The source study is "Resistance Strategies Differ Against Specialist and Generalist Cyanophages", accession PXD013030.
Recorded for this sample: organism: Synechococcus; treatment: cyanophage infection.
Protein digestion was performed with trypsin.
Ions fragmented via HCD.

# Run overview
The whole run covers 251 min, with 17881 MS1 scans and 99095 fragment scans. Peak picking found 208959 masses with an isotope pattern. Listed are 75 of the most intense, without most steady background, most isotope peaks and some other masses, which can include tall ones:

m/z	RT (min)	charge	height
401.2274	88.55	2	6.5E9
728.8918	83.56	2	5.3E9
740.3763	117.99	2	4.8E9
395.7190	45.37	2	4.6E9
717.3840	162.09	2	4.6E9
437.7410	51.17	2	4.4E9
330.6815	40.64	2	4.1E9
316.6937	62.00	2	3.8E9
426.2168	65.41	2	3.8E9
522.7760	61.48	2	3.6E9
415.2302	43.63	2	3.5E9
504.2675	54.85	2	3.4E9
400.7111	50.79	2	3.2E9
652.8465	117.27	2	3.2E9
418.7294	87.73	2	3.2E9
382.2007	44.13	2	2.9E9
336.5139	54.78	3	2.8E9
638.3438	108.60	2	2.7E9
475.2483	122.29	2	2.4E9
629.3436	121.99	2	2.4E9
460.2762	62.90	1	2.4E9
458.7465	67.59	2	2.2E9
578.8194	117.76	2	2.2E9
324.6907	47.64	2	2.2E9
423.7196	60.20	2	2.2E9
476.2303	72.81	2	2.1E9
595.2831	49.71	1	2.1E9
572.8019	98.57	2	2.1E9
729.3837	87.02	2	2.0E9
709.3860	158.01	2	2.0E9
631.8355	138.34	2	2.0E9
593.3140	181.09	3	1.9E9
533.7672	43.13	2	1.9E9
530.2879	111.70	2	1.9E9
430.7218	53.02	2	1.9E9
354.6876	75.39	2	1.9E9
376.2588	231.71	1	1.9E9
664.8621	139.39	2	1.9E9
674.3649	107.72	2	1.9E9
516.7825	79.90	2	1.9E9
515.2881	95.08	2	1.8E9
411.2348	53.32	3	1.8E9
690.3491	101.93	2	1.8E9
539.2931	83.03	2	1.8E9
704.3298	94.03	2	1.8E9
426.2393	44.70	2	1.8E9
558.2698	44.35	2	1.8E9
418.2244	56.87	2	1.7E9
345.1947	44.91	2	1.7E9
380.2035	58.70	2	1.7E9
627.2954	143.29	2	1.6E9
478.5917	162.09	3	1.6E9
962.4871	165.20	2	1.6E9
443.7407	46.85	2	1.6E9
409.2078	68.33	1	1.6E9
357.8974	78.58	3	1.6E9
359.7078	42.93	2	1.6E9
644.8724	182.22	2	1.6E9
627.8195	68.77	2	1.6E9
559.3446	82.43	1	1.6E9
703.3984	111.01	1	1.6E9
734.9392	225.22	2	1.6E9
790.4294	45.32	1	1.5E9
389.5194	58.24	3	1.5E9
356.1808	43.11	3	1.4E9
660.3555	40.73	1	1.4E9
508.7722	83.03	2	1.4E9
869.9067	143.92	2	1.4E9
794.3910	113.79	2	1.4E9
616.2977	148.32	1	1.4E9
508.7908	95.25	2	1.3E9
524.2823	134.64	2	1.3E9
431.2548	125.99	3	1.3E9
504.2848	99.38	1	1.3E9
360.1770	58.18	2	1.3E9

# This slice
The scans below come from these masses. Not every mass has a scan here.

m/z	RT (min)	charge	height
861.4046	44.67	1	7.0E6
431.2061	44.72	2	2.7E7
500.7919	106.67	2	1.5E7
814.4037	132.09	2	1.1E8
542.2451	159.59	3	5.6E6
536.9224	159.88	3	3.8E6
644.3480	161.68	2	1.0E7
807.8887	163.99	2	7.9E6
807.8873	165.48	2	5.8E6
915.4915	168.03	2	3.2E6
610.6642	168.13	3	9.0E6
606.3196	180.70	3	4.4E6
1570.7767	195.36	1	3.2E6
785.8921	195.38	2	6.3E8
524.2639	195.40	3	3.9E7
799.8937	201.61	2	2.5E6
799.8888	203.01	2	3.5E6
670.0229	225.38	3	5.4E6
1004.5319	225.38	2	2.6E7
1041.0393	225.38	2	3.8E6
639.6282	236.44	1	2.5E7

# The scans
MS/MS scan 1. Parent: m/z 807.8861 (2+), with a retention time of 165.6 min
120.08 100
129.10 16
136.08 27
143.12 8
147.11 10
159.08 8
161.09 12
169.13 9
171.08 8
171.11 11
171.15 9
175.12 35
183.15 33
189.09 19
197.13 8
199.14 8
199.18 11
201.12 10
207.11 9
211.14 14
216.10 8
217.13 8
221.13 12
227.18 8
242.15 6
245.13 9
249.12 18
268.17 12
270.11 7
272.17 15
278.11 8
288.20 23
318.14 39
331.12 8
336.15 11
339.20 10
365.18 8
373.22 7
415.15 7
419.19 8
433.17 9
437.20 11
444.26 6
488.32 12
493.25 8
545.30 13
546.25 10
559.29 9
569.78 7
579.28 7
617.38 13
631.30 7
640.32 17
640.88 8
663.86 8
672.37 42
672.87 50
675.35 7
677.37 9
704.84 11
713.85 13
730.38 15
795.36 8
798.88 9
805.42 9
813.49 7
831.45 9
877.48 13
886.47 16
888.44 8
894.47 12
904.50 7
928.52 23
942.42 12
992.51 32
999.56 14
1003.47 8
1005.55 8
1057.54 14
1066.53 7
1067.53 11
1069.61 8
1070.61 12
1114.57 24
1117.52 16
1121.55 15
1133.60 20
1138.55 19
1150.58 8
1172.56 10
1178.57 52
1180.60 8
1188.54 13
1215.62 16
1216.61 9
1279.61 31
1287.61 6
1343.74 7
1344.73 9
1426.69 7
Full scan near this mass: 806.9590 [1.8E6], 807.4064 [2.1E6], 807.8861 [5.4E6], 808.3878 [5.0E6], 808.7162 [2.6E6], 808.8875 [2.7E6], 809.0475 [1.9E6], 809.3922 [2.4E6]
Assignment: TSFTGEDM(ox)LT(fo)TVLR (prob. 0.80); alternatively TSFTGEDM(ox)LTT(fo)VLR (prob. 0.05)
The doubt is over which residue is modified.
Fragment ions, taking the likeliest candidate: imm. F (120.08); a2 (161.09); b2-18 (171.08); y1 (175.12); b2 (189.09); y2 (288.20); b3-18 (318.14); b3 (336.15); b4-18 (419.19); b4 (437.20); y4 (488.32); y11-18(2+) (631.30); y11(2+) (640.32); y12-18(2+) (704.84); y12(2+) (713.85); precursor-18(2+) (798.88); y7-64 (813.49); y7 (877.48); y8 (992.51); y10-64 (1114.57); y9 (1121.55); y10 (1178.57); y11-64 (1215.62); y11 (1279.61); y12 (1426.69)

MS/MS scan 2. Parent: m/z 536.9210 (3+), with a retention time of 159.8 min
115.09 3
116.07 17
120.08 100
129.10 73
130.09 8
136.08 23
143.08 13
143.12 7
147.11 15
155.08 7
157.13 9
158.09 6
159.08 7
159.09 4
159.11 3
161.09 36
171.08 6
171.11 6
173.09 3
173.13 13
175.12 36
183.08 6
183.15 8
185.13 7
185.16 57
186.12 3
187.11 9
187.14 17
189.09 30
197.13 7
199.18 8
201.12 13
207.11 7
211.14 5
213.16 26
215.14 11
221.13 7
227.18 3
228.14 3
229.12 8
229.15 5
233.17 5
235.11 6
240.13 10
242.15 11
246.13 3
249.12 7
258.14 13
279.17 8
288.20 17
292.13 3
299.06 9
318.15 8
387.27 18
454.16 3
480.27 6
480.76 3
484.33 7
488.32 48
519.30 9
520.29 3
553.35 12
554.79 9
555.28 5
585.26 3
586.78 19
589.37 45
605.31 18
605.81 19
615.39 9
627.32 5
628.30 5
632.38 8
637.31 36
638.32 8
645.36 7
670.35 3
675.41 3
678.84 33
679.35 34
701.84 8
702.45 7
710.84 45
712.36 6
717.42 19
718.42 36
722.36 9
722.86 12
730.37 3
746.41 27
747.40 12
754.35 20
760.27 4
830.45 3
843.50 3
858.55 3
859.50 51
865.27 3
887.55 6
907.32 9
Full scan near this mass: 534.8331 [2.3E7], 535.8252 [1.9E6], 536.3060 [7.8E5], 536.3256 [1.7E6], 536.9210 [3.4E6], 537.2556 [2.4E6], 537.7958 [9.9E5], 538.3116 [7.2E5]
Assignment: TSFTGEDM(ox)LTTVLR plus a sodium ion in place of a proton (+21.982 Da), site not determined (prob. 0.90)
Fragment ions: imm. F (120.08); y1-17 (158.09); a2 (161.09); b2-18 (171.08); y1 (175.12); b2 (189.09); y2 (288.20); b3-18 (318.15); y3 (387.27); y4 (488.32); y10(2+) (586.78); y5 (589.37); y11-64(2+) (605.31); y11-64(2+)+i (605.81); y11-18(2+) (628.30); y11(2+) (637.31); y12-64(2+) (678.84); y12-64(2+)+i (679.35); y12-18(2+) (701.84); y6 (702.45); y12(2+) (710.84); y13(2+) (754.35); b7 (760.27); b8 (907.32)

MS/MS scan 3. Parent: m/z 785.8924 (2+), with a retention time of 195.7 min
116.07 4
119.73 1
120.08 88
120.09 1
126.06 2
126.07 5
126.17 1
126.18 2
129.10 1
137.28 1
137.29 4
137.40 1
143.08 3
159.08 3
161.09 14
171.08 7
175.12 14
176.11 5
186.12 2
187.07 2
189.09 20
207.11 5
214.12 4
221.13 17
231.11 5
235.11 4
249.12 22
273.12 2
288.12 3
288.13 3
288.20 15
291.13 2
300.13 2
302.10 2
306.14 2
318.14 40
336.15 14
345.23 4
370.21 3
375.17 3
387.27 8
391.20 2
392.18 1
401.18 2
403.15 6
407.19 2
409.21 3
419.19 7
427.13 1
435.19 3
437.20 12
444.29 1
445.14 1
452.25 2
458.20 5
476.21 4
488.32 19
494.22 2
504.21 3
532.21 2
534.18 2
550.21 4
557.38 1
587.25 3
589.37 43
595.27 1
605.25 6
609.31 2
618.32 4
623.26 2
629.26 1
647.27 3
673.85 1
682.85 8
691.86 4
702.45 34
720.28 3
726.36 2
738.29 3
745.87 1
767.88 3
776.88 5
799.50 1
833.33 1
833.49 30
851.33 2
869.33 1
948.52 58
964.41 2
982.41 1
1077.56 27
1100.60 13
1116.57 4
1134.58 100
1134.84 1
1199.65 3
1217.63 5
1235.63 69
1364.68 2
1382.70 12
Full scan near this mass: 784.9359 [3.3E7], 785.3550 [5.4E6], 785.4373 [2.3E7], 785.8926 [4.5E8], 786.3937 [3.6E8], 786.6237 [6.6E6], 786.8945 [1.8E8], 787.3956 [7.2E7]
Compared with scan 2, this peptide measures about 37.97 Da lighter. Shared peaks include scan 2's b2, y1, y2, y3, y4, y5 and y6. Moved by the same mass, divided by the ion's charge: scan 2's b8 to 869.33, y11(2+) to 618.32, y12(2+) to 691.86.
Assignment: TSFTGEDMLTTVLR (prob. 0.99)
Fragment ions: imm. F (120.08); internal TG (159.08); a2 (161.09); b2-18 (171.08); y1 (175.12); internal GE (187.07); b2 (189.09); internal SF-28 (207.11); internal FT-28 (221.13); internal FT-18 (231.11); internal SF (235.11); internal FT (249.12); internal TGE (288.12); internal FTG-18 (288.13); y2 (288.20); internal GED (302.10); internal FTG (306.14); b3-18 (318.14); b3 (336.15); y3 (387.27); internal TGED (403.15); a4 (409.21); b4-18 (419.19); internal FTGE (435.19); b4 (437.20); b5-18 (476.21); y4 (488.32); b5 (494.22); y5 (589.37); a6 (595.27); b6-18 (605.25); y11-18(2+) (609.31); y11(2+) (618.32); b6 (623.26); y12-18(2+) (682.85); y12(2+) (691.86); y6 (702.45); b7-18 (720.28); y13-18(2+) (726.36); b7 (738.29); precursor-18(2+) (776.88); y7 (833.49); b8-18 (851.33); b8 (869.33); y8 (948.52); b9-18 (964.41); b9 (982.41); y9 (1077.56); y10-18 (1116.57); y10 (1134.58); y11 (1235.63); y12-18 (1364.68); y12 (1382.70)

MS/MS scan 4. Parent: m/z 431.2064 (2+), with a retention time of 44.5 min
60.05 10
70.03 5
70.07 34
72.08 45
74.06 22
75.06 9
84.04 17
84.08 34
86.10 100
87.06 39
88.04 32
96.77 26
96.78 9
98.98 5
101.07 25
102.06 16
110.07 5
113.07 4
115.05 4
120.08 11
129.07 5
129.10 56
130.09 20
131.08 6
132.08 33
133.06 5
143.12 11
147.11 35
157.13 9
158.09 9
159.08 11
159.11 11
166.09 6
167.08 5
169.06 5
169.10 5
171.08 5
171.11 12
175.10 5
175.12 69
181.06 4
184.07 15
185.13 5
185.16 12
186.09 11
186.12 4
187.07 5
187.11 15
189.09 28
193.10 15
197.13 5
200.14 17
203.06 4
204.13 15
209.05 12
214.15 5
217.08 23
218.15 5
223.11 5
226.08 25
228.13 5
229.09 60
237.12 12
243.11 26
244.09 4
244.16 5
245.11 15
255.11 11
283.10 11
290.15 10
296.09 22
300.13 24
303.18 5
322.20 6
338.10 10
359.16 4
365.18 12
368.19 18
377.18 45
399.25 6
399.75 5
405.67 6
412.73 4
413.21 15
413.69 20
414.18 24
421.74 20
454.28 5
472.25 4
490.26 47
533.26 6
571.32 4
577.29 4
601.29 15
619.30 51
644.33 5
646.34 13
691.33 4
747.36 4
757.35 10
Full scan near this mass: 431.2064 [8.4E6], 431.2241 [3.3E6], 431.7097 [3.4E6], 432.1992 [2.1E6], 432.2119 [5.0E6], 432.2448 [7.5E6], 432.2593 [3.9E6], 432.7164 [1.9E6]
Assignment: NQELSDR (prob. 0.99)
Fragment ions: imm. S (60.05); imm. E-18 (84.04); imm. L/I (86.10); a1 (87.06); imm. D (88.04); imm. Q (101.07); imm. E (102.06); y1-17 (158.09); y1 (175.12); b2-17 (226.08); y4-17(2+) (237.12); b2 (243.11); y2 (290.15); y3-18 (359.16); y6-18(2+) (365.18); y3 (377.18); y4-18 (472.25); y4 (490.26); y5-18 (601.29); y5 (619.30); y6 (747.36)

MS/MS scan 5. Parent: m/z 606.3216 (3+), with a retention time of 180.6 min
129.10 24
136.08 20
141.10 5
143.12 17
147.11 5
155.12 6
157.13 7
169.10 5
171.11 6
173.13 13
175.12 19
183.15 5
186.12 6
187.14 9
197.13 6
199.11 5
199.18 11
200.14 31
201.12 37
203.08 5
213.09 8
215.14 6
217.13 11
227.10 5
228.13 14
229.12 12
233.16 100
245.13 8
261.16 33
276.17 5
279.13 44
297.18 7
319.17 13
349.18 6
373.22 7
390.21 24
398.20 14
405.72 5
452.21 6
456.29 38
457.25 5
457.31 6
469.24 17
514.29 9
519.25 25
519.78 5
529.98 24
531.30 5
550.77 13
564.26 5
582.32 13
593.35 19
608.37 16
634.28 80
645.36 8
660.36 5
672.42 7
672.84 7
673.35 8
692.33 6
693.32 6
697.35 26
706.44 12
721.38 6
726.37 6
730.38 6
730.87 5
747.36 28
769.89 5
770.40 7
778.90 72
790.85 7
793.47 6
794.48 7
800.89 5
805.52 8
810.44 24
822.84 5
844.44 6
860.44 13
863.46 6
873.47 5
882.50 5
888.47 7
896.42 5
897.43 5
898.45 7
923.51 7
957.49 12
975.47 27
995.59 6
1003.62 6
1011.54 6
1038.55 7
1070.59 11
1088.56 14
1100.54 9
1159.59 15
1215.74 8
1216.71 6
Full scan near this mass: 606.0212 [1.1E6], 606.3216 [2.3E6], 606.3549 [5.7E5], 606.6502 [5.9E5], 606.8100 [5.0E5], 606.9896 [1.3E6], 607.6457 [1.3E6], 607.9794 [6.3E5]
Assignment: FLPDK(cam)AIDLIDEAGSR (prob. 0.55); alternatively FLPD(cam)KAIDLIDEAGSR (prob. 0.20)
The doubt is over which residue is modified.
Fragment ions, taking the likeliest candidate: y1 (175.12); a2 (233.16); b2 (261.16); y3 (319.17); y4 (390.21); internal PDK(cam) (398.20); internal PDK(cam)A (469.24); y5 (519.25); internal PDK(cam)AI (582.32); y6 (634.28); internal PDK(cam)AID (697.35); y7 (747.36); b14-17(2+) (769.89); b14-17(2+)+i (770.40); y14(2+) (778.90); y8 (860.44); b8 (957.49); y9 (975.47); b9 (1070.59); y10 (1088.56); y11 (1159.59)

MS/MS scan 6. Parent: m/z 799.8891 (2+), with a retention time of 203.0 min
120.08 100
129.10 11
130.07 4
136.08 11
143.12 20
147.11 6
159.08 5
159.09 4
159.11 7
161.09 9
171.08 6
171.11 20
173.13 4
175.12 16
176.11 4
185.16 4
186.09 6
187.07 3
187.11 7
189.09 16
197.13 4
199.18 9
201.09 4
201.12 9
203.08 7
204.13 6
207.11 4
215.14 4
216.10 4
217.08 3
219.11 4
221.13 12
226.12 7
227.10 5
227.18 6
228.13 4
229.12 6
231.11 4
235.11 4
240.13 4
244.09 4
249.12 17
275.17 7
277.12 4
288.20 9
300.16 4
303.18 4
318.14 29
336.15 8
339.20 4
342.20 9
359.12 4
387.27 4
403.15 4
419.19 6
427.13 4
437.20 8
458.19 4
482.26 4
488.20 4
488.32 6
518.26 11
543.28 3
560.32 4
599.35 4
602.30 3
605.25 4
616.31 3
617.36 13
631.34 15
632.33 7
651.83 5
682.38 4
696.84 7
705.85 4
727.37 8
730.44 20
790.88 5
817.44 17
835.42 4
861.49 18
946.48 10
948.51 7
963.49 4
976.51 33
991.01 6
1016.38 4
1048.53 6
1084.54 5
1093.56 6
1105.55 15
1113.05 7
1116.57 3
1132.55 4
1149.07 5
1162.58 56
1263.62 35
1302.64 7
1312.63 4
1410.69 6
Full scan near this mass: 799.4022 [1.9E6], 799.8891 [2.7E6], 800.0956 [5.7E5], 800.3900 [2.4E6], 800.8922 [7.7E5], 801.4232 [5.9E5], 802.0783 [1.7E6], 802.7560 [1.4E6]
Against scan 3, the neutral mass is about 27.99 Da heavier. The peaks in common include scan 3's b2, b3, b4, y1, y2, y3 and y4. Moved by the same mass: scan 3's y5 to 617.36, y6 to 730.44, y7 to 861.49, y8 to 976.51, y9 to 1105.55.
Assignment: TSFTGEDMLT(fo)TVLR (prob. 0.85)
Fragment ions: imm. F (120.08); internal TG (159.08); a2 (161.09); b2-18 (171.08); internal TV-28 (173.13); y1 (175.12); internal GE (187.07); b2 (189.09); internal TV (201.12); internal SF-28 (207.11); internal FT-28 (221.13); internal FT-18 (231.11); internal SF (235.11); internal FT (249.12); y2 (288.20); b3-18 (318.14); b3 (336.15); y3 (387.27); internal TGED (403.15); b4-18 (419.19); b4 (437.20); y4 (488.32); y5-18 (599.35); b6-18 (605.25); y5 (617.36); y12-18(2+) (696.84); y12(2+) (705.85); y6 (730.44); precursor-18(2+) (790.88); y7 (861.49); y8 (976.51); y9 (1105.55); y10 (1162.58); y11 (1263.62); y12 (1410.69)

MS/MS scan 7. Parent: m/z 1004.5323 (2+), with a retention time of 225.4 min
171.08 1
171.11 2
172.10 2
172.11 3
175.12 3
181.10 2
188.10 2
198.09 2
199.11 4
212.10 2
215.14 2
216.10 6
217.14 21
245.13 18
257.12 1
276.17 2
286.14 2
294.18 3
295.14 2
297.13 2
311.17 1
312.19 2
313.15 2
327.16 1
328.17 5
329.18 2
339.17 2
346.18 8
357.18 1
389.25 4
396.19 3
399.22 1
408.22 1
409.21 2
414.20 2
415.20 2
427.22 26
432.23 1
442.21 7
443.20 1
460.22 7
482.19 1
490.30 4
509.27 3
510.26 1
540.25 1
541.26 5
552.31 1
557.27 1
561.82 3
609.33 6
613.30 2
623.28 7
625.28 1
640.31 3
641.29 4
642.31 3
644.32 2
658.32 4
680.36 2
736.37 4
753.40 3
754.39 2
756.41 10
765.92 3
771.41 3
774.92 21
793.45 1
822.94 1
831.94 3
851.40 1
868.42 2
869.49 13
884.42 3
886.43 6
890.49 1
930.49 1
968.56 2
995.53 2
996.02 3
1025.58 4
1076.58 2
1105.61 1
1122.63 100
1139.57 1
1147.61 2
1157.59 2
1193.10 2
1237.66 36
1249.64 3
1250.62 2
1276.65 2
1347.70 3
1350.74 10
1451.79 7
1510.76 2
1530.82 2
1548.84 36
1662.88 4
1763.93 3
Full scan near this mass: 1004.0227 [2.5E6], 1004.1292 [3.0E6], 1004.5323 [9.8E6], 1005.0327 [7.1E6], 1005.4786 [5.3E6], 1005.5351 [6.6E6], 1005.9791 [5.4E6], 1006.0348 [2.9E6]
Assignment: MITNPTLDPGVIFGYLTR (prob. 0.99)
Fragment ions: internal PT-28 (171.11); y1 (175.12); internal PT-18 (181.10); internal TN-28 (188.10); internal TN-18 (198.09); internal PT (199.11); internal NP (212.10); internal IT (215.14); internal TN (216.10); a2 (217.14); b2 (245.13); y2 (276.17); internal PTL-18 (294.18); internal TNP-18 (295.14); internal ITN-18 (311.17); internal PTL (312.19); internal TNP (313.15); b3-18 (328.17); internal ITN (329.18); b3 (346.18); y3 (389.25); internal TNPT (414.20); internal PTLD (427.22); a4 (432.23); b4-18 (442.21); b4-17 (443.20); b4 (460.22); b5-17 (540.25); y4 (552.31); b5 (557.27); y10(2+) (561.82); y5 (609.33); b6-18 (640.31); b6-17 (641.29); b6 (658.32); b7-18 (753.40); b7-17 (754.39); y6 (756.41); y14-18(2+) (765.92); b7 (771.41); y14(2+) (774.92); y15-18(2+) (822.94); y15(2+) (831.94); b8-18 (868.42); y7 (869.49); b8 (886.43); y17-17(2+) (930.49); y8 (968.56); precursor-18(2+) (995.53); precursor-17(2+) (996.02); y9 (1025.58); y10-17 (1105.61); y10 (1122.63); b11 (1139.57); y11 (1237.66); y12 (1350.74); y13 (1451.79); y14-18 (1530.82); y14 (1548.84); y15 (1662.88); y16 (1763.93)

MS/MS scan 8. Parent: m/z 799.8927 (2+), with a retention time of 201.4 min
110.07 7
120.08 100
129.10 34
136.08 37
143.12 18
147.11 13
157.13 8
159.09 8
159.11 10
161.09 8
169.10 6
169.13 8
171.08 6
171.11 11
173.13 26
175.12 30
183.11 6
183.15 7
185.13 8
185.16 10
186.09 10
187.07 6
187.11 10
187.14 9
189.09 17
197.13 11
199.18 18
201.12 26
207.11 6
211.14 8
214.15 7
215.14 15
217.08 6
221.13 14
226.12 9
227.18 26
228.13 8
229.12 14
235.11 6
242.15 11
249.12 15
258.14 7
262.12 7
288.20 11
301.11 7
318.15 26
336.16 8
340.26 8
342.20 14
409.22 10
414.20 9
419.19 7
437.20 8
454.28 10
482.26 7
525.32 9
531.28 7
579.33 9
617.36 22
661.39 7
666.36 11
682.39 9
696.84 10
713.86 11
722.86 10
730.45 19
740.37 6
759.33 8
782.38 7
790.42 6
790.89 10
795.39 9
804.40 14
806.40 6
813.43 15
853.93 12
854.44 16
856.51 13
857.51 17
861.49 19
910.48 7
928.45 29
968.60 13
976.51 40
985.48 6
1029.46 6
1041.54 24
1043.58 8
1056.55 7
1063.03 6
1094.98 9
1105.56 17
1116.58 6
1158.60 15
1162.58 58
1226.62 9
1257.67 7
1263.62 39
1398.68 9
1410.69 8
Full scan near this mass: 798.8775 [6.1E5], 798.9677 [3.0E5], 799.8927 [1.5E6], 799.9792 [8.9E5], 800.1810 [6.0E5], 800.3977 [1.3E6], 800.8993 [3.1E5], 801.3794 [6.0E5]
Assignment: TSFTGEDMLTT(fo)VLR (prob. 0.45); alternatively TSFTGEDMLT(fo)TVLR (prob. 0.45)
The doubt is over which residue is modified.
Fragment ions, taking the likeliest candidate: imm. F (120.08); a2 (161.09); b2-18 (171.08); y1 (175.12); b2 (189.09); y2 (288.20); b3-18 (318.15); b3 (336.16); internal T(fo)VL (342.20); b4-18 (419.19); b4 (437.20); y5 (617.36); y12-18(2+) (696.84); y6 (730.45); precursor-18(2+) (790.89); y7 (861.49); y8 (976.51); y9 (1105.56); y10 (1162.58); y11 (1263.62); y12 (1410.69)

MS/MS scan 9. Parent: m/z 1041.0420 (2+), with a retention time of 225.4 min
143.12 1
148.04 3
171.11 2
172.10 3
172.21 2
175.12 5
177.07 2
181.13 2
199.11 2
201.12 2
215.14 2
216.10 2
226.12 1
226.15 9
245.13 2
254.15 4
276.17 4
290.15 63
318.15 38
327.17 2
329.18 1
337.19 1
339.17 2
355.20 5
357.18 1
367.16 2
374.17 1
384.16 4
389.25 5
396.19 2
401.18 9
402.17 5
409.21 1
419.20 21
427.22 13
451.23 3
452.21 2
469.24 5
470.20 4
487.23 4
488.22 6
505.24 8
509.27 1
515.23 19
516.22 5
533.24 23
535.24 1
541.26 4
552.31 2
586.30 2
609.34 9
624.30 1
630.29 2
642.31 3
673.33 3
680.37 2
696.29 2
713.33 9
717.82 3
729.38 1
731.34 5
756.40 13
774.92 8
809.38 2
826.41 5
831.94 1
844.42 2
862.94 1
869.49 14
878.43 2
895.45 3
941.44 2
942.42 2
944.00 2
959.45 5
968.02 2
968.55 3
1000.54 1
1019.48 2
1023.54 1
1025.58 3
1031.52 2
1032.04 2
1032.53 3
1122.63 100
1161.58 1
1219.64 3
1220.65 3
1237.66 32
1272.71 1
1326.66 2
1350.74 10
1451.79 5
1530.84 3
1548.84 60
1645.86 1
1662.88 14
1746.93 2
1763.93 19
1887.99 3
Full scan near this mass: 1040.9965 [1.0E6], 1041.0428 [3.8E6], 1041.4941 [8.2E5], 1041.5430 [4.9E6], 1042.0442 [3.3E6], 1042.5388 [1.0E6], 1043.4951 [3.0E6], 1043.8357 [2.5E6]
Relative to scan 7, this peptide measures about 73.02 Da heavier. Shared peaks include that scan's y11, y12, y13, y14, y14(2+), y15, y15(2+) and y16. Shifted by that mass: that scan's b2 to 318.15, b3 to 419.20, b4 to 533.24, b5 to 630.29, b6 to 731.34.
Assignment: (cam)-M(ox)ITNPTLDPGVIFGYLTR (prob. 0.60)
Fragment ions: internal PT-28 (171.11); y1 (175.12); a1 (177.07); internal PT (199.11); internal IT (215.14); internal TN (216.10); b2-64 (254.15); y2 (276.17); a2 (290.15); b2 (318.15); internal ITN (329.18); b3-64 (355.20); y3 (389.25); b3-18 (401.18); b3 (419.20); internal PTLD (427.22); b4-64 (469.24); a4 (505.24); b4-18 (515.23); b4 (533.24); y4 (552.31); y5 (609.34); b5 (630.29); b6-18 (713.33); b6 (731.34); y6 (756.40); y14(2+) (774.92); b7-18 (826.41); y15(2+) (831.94); b7 (844.42); y7 (869.49); b8-64 (895.45); b8-18 (941.44); b8-17 (942.42); b8 (959.45); y9 (1025.58); precursor-18(2+) (1032.04); precursor-17(2+) (1032.53); y10 (1122.63); y11-18 (1219.64); y11-18+i (1220.65); y11 (1237.66); y12 (1350.74); y13 (1451.79); y14-18 (1530.84); y14 (1548.84); y15-17 (1645.86); y15 (1662.88); y16 (1763.93)

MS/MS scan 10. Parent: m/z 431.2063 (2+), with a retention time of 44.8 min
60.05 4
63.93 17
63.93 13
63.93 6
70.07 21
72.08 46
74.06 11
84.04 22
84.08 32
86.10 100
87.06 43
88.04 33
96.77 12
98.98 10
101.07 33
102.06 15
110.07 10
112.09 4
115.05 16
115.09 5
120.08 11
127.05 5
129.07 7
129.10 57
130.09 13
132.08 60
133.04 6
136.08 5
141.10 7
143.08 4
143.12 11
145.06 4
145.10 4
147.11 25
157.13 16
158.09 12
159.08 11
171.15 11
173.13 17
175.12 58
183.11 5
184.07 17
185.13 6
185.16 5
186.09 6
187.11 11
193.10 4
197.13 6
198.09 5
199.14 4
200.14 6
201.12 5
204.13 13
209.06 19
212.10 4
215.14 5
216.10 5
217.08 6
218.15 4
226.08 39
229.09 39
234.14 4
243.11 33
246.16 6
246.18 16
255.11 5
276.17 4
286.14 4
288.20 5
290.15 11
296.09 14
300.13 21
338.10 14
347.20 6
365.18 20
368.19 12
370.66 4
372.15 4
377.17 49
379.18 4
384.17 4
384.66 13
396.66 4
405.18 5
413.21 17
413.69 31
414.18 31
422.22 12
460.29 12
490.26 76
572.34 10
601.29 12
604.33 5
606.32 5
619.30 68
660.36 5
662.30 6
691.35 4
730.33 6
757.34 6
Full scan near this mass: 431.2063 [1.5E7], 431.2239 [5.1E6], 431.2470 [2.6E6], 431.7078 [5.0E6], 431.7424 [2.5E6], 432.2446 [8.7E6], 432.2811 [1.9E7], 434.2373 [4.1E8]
The same precursor as scan 4 and at about the same time. Shared peaks include scan 4's b2, y1, y2, y3, y4 and y5.
Assignment: NQELSDR (prob. 0.98)
Fragment ions: imm. S (60.05); imm. E-18 (84.04); imm. L/I (86.10); a1 (87.06); imm. D (88.04); imm. Q (101.07); imm. E (102.06); imm. R-17 (112.09); y1-17 (158.09); y1 (175.12); b2-17 (226.08); b2 (243.11); y2 (290.15); y6-18(2+) (365.18); b3 (372.15); y3 (377.17); y4 (490.26); y5-18 (601.29); y5 (619.30); y6-17 (730.33)

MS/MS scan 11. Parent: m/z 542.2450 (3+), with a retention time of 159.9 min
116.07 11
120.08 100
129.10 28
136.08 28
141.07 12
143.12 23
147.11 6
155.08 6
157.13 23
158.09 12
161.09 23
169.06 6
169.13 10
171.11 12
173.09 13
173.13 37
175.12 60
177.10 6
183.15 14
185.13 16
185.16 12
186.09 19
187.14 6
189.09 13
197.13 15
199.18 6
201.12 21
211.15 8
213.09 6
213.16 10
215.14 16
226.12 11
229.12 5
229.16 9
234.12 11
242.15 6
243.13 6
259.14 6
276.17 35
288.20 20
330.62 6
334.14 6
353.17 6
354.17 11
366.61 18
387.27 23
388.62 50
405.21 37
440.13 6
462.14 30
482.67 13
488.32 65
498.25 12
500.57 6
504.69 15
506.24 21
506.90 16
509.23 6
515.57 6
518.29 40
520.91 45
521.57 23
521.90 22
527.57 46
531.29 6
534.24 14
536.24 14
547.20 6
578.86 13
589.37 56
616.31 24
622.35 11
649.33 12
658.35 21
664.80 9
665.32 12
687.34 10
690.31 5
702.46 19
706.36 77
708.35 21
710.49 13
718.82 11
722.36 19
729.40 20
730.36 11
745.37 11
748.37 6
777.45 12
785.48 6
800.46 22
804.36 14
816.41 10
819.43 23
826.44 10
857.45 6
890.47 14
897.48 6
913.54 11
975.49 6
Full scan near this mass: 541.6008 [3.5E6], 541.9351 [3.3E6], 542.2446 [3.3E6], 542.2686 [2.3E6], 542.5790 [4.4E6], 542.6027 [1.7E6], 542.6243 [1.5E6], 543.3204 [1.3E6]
Relative to scan 2, the neutral mass is about 15.97 Da heavier. Shared peaks include scan 2's b2, y1, y2, y3, y4, y5 and y6. Moved by the same mass, divided by the ion's charge: that scan's y12(2+) to 718.82.
Assignment: TSFTGEDM(ox)LTTVLR, carrying a calcium ion in place of two protons (+37.947 Da) at an undetermined site (prob. 0.90)
Fragment ions: imm. F (120.08); y1-17 (158.09); a2 (161.09); y1 (175.12); b2 (189.09); y2 (288.20); y3 (387.27); y4 (488.32); precursor-64(3+) (520.91); precursor-18(3+) (536.24); y5 (589.37); y6 (702.46); y12(2+) (718.82); y7-64 (785.48)

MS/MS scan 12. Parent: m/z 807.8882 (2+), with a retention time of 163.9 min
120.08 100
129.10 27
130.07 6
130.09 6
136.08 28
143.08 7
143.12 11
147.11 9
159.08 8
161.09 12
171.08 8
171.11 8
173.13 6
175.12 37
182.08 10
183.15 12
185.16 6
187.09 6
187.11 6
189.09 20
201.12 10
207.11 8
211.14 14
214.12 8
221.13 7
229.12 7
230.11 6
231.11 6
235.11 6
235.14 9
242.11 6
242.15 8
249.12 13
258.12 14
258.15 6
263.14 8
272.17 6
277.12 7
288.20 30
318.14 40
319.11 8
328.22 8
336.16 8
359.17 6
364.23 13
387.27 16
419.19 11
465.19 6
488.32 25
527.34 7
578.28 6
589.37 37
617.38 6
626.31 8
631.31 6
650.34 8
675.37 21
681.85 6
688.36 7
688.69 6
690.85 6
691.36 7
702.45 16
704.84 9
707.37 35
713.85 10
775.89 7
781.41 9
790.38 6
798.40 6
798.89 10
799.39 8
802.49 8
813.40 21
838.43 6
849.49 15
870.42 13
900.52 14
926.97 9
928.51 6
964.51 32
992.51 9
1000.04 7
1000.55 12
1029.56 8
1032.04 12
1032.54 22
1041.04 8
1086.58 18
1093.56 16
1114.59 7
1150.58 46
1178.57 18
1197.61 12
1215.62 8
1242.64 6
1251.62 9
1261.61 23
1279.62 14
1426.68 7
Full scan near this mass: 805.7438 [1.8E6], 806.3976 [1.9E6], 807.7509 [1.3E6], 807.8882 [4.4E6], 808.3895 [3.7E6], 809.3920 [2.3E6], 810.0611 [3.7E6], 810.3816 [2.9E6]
Compared with scan 6, the neutral mass is about 16.00 Da heavier. Shared peaks include that scan's b2, b3, y1, y2, y3 and y4. Shifted by that mass, divided by the ion's charge: scan 6's y11 to 1279.62, y12 to 1426.68, y12(2+) to 713.85.
Assignment: TSFT(fo)GEDM(ox)LTTVLR (prob. 0.90)
Fragment ions: imm. F (120.08); a2 (161.09); b2-18 (171.08); internal TV-28 (173.13); y1 (175.12); b2 (189.09); internal TV (201.12); internal SF-28 (207.11); internal SF (235.11); internal FT(fo)-28 (249.12); internal FT(fo) (277.12); y2 (288.20); b3-18 (318.14); b3 (336.16); y3 (387.27); b4 (465.19); y4 (488.32); y5 (589.37); y11-18(2+) (631.31); y12-64(2+) (681.85); y6 (702.45); y12-18(2+) (704.84); y12(2+) (713.85); precursor-64(2+) (775.89); y7 (849.49); y8-64 (900.52); y8 (964.51); y9-64 (1029.56); y10-64 (1086.58); y9 (1093.56); y10 (1150.58); y11-64 (1215.62); y11-18 (1261.61); y11 (1279.62); y12 (1426.68)

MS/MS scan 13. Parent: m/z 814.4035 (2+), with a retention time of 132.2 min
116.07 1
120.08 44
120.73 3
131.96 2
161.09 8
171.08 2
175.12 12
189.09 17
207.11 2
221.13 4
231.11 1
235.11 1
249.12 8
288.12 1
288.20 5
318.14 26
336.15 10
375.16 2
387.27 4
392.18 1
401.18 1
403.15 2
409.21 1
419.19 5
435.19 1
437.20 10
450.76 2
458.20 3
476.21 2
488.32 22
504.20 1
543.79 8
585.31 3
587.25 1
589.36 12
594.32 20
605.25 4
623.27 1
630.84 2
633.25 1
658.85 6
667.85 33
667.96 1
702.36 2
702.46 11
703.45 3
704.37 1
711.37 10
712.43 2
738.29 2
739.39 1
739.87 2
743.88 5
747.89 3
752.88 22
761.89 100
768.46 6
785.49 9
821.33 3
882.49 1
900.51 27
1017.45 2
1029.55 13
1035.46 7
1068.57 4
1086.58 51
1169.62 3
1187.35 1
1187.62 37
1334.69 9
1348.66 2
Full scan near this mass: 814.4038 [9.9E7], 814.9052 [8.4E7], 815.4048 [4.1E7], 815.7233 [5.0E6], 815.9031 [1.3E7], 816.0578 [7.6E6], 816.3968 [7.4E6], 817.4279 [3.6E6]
Assignment: none found

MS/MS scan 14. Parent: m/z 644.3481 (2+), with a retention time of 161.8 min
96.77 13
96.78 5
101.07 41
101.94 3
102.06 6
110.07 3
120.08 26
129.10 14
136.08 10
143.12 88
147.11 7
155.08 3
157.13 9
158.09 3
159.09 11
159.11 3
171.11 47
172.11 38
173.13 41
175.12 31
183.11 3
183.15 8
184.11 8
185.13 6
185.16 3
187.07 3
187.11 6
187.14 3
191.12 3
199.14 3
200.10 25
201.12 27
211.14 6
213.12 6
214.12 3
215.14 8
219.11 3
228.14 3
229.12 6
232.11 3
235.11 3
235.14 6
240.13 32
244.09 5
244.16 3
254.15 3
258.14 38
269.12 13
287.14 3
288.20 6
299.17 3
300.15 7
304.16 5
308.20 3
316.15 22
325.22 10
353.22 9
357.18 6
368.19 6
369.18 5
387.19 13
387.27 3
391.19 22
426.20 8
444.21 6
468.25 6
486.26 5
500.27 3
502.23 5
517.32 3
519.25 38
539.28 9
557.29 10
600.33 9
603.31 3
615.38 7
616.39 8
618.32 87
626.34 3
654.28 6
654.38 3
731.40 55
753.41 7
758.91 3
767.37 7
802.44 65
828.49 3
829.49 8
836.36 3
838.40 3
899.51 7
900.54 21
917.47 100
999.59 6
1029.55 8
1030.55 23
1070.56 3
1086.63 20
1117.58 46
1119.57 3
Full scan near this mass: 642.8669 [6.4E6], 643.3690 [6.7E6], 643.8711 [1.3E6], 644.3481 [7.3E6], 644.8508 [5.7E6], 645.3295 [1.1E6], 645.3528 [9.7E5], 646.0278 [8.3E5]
Assignment: GISLDAIVQSER (prob. 0.99)
Fragment ions: imm. Q (101.07); imm. E (102.06); a2 (143.12); internal AI-28 (157.13); y1-17 (158.09); b2 (171.11); internal IS-28 (173.13); y1 (175.12); internal IS-18 (183.11); internal AI (185.13); internal DA (187.07); internal IS (201.12); internal VQ (228.14); internal LD (229.12); b3-18 (240.13); b3 (258.14); y2-17 (287.14); internal LDA (300.15); y2 (304.16); internal SLD (316.15); b4-18 (353.22); internal SLDA (387.19); y3 (391.19); internal VQSE (444.21); b5-18 (468.25); b5 (486.26); y4-17 (502.23); y4 (519.25); b6-18 (539.28); b6 (557.29); y5 (618.32); y6 (731.40); y7 (802.44); y8 (917.47); y9 (1030.55); y10 (1117.58)

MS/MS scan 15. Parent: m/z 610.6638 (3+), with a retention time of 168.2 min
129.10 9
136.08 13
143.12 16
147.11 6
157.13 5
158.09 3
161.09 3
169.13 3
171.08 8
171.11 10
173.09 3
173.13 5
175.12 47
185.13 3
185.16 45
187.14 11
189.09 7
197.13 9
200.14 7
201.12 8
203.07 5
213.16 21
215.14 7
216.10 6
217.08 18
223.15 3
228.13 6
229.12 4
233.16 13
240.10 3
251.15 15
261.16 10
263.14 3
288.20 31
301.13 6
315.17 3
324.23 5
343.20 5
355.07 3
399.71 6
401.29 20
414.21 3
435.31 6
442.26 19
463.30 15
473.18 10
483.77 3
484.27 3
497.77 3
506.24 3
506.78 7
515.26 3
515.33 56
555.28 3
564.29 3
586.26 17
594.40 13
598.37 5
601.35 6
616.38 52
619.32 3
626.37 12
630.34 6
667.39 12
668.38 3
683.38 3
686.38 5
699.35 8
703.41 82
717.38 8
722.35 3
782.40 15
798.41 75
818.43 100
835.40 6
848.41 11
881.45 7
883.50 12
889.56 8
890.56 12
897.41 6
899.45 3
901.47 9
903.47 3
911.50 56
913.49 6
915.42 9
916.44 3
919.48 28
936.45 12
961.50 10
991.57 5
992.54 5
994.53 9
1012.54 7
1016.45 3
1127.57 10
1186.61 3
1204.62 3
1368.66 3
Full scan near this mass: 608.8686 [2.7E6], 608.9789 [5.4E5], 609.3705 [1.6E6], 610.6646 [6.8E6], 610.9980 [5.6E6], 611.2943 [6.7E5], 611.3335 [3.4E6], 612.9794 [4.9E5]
Assignment: LVLHYGDLTDSTNLIR (prob. 0.99)
Fragment ions: imm. Y (136.08); y1-17 (158.09); internal ST-28 (161.09); internal ST-18 (171.08); y1 (175.12); a2 (185.16); internal LT-28 (187.14); internal ST (189.09); internal LT-18 (197.13); internal NL-28 (200.14); internal DL-28 (201.12); internal DS (203.07); b2 (213.16); internal LT (215.14); internal TN (216.10); internal TD (217.08); internal LH-28 (223.15); internal NL (228.13); internal DL (229.12); internal LH (251.15); y2 (288.20); internal HY (301.13); y6-18(2+) (343.20); b7(2+) (399.71); y3 (401.29); internal LHY (414.21); a4 (435.31); b4 (463.30); internal HYGD (473.18); b9-18(2+) (497.77); b9(2+) (506.78); y4 (515.33); b10-18(2+) (555.28); b10(2+) (564.29); y5-18 (598.37); y5 (616.38); b5 (626.37); b6 (683.38); y6-17 (686.38); y6 (703.41); b7 (798.41); y7 (818.43); a8 (883.50); y8-18 (901.47); b8 (911.50); y8 (919.48); b9-18 (994.53); b9 (1012.54); b10 (1127.57); y11-18 (1186.61); y11 (1204.62)

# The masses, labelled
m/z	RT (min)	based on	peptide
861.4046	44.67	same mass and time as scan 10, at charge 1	NQELSDR
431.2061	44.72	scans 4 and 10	NQELSDR
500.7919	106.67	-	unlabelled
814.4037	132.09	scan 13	unlabelled
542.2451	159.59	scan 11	TSFTGEDM(ox)LTTVLR plus a calcium ion in place of two protons (+37.947 Da), site not determined
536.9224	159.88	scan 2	TSFTGEDM(ox)LTTVLR with a sodium ion in place of a proton (+21.982 Da) (unlocalised)
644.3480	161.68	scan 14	GISLDAIVQSER
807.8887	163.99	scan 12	TSFT(fo)GEDM(ox)LTTVLR
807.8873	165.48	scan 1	TSFTGEDM(ox)LT(fo)TVLR (site uncertain)
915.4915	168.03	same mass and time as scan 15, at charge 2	LVLHYGDLTDSTNLIR
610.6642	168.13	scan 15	LVLHYGDLTDSTNLIR
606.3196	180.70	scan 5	FLPDK(cam)AIDLIDEAGSR (uncertain)
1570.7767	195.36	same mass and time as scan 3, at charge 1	TSFTGEDMLTTVLR
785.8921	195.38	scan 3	TSFTGEDMLTTVLR
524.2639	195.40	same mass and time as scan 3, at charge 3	TSFTGEDMLTTVLR
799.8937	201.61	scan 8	TSFTGEDMLTT(fo)VLR (site uncertain)
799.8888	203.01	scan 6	TSFTGEDMLT(fo)TVLR
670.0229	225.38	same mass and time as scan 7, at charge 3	MITNPTLDPGVIFGYLTR
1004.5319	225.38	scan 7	MITNPTLDPGVIFGYLTR
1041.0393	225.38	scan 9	(cam)-M(ox)ITNPTLDPGVIFGYLTR (uncertain)
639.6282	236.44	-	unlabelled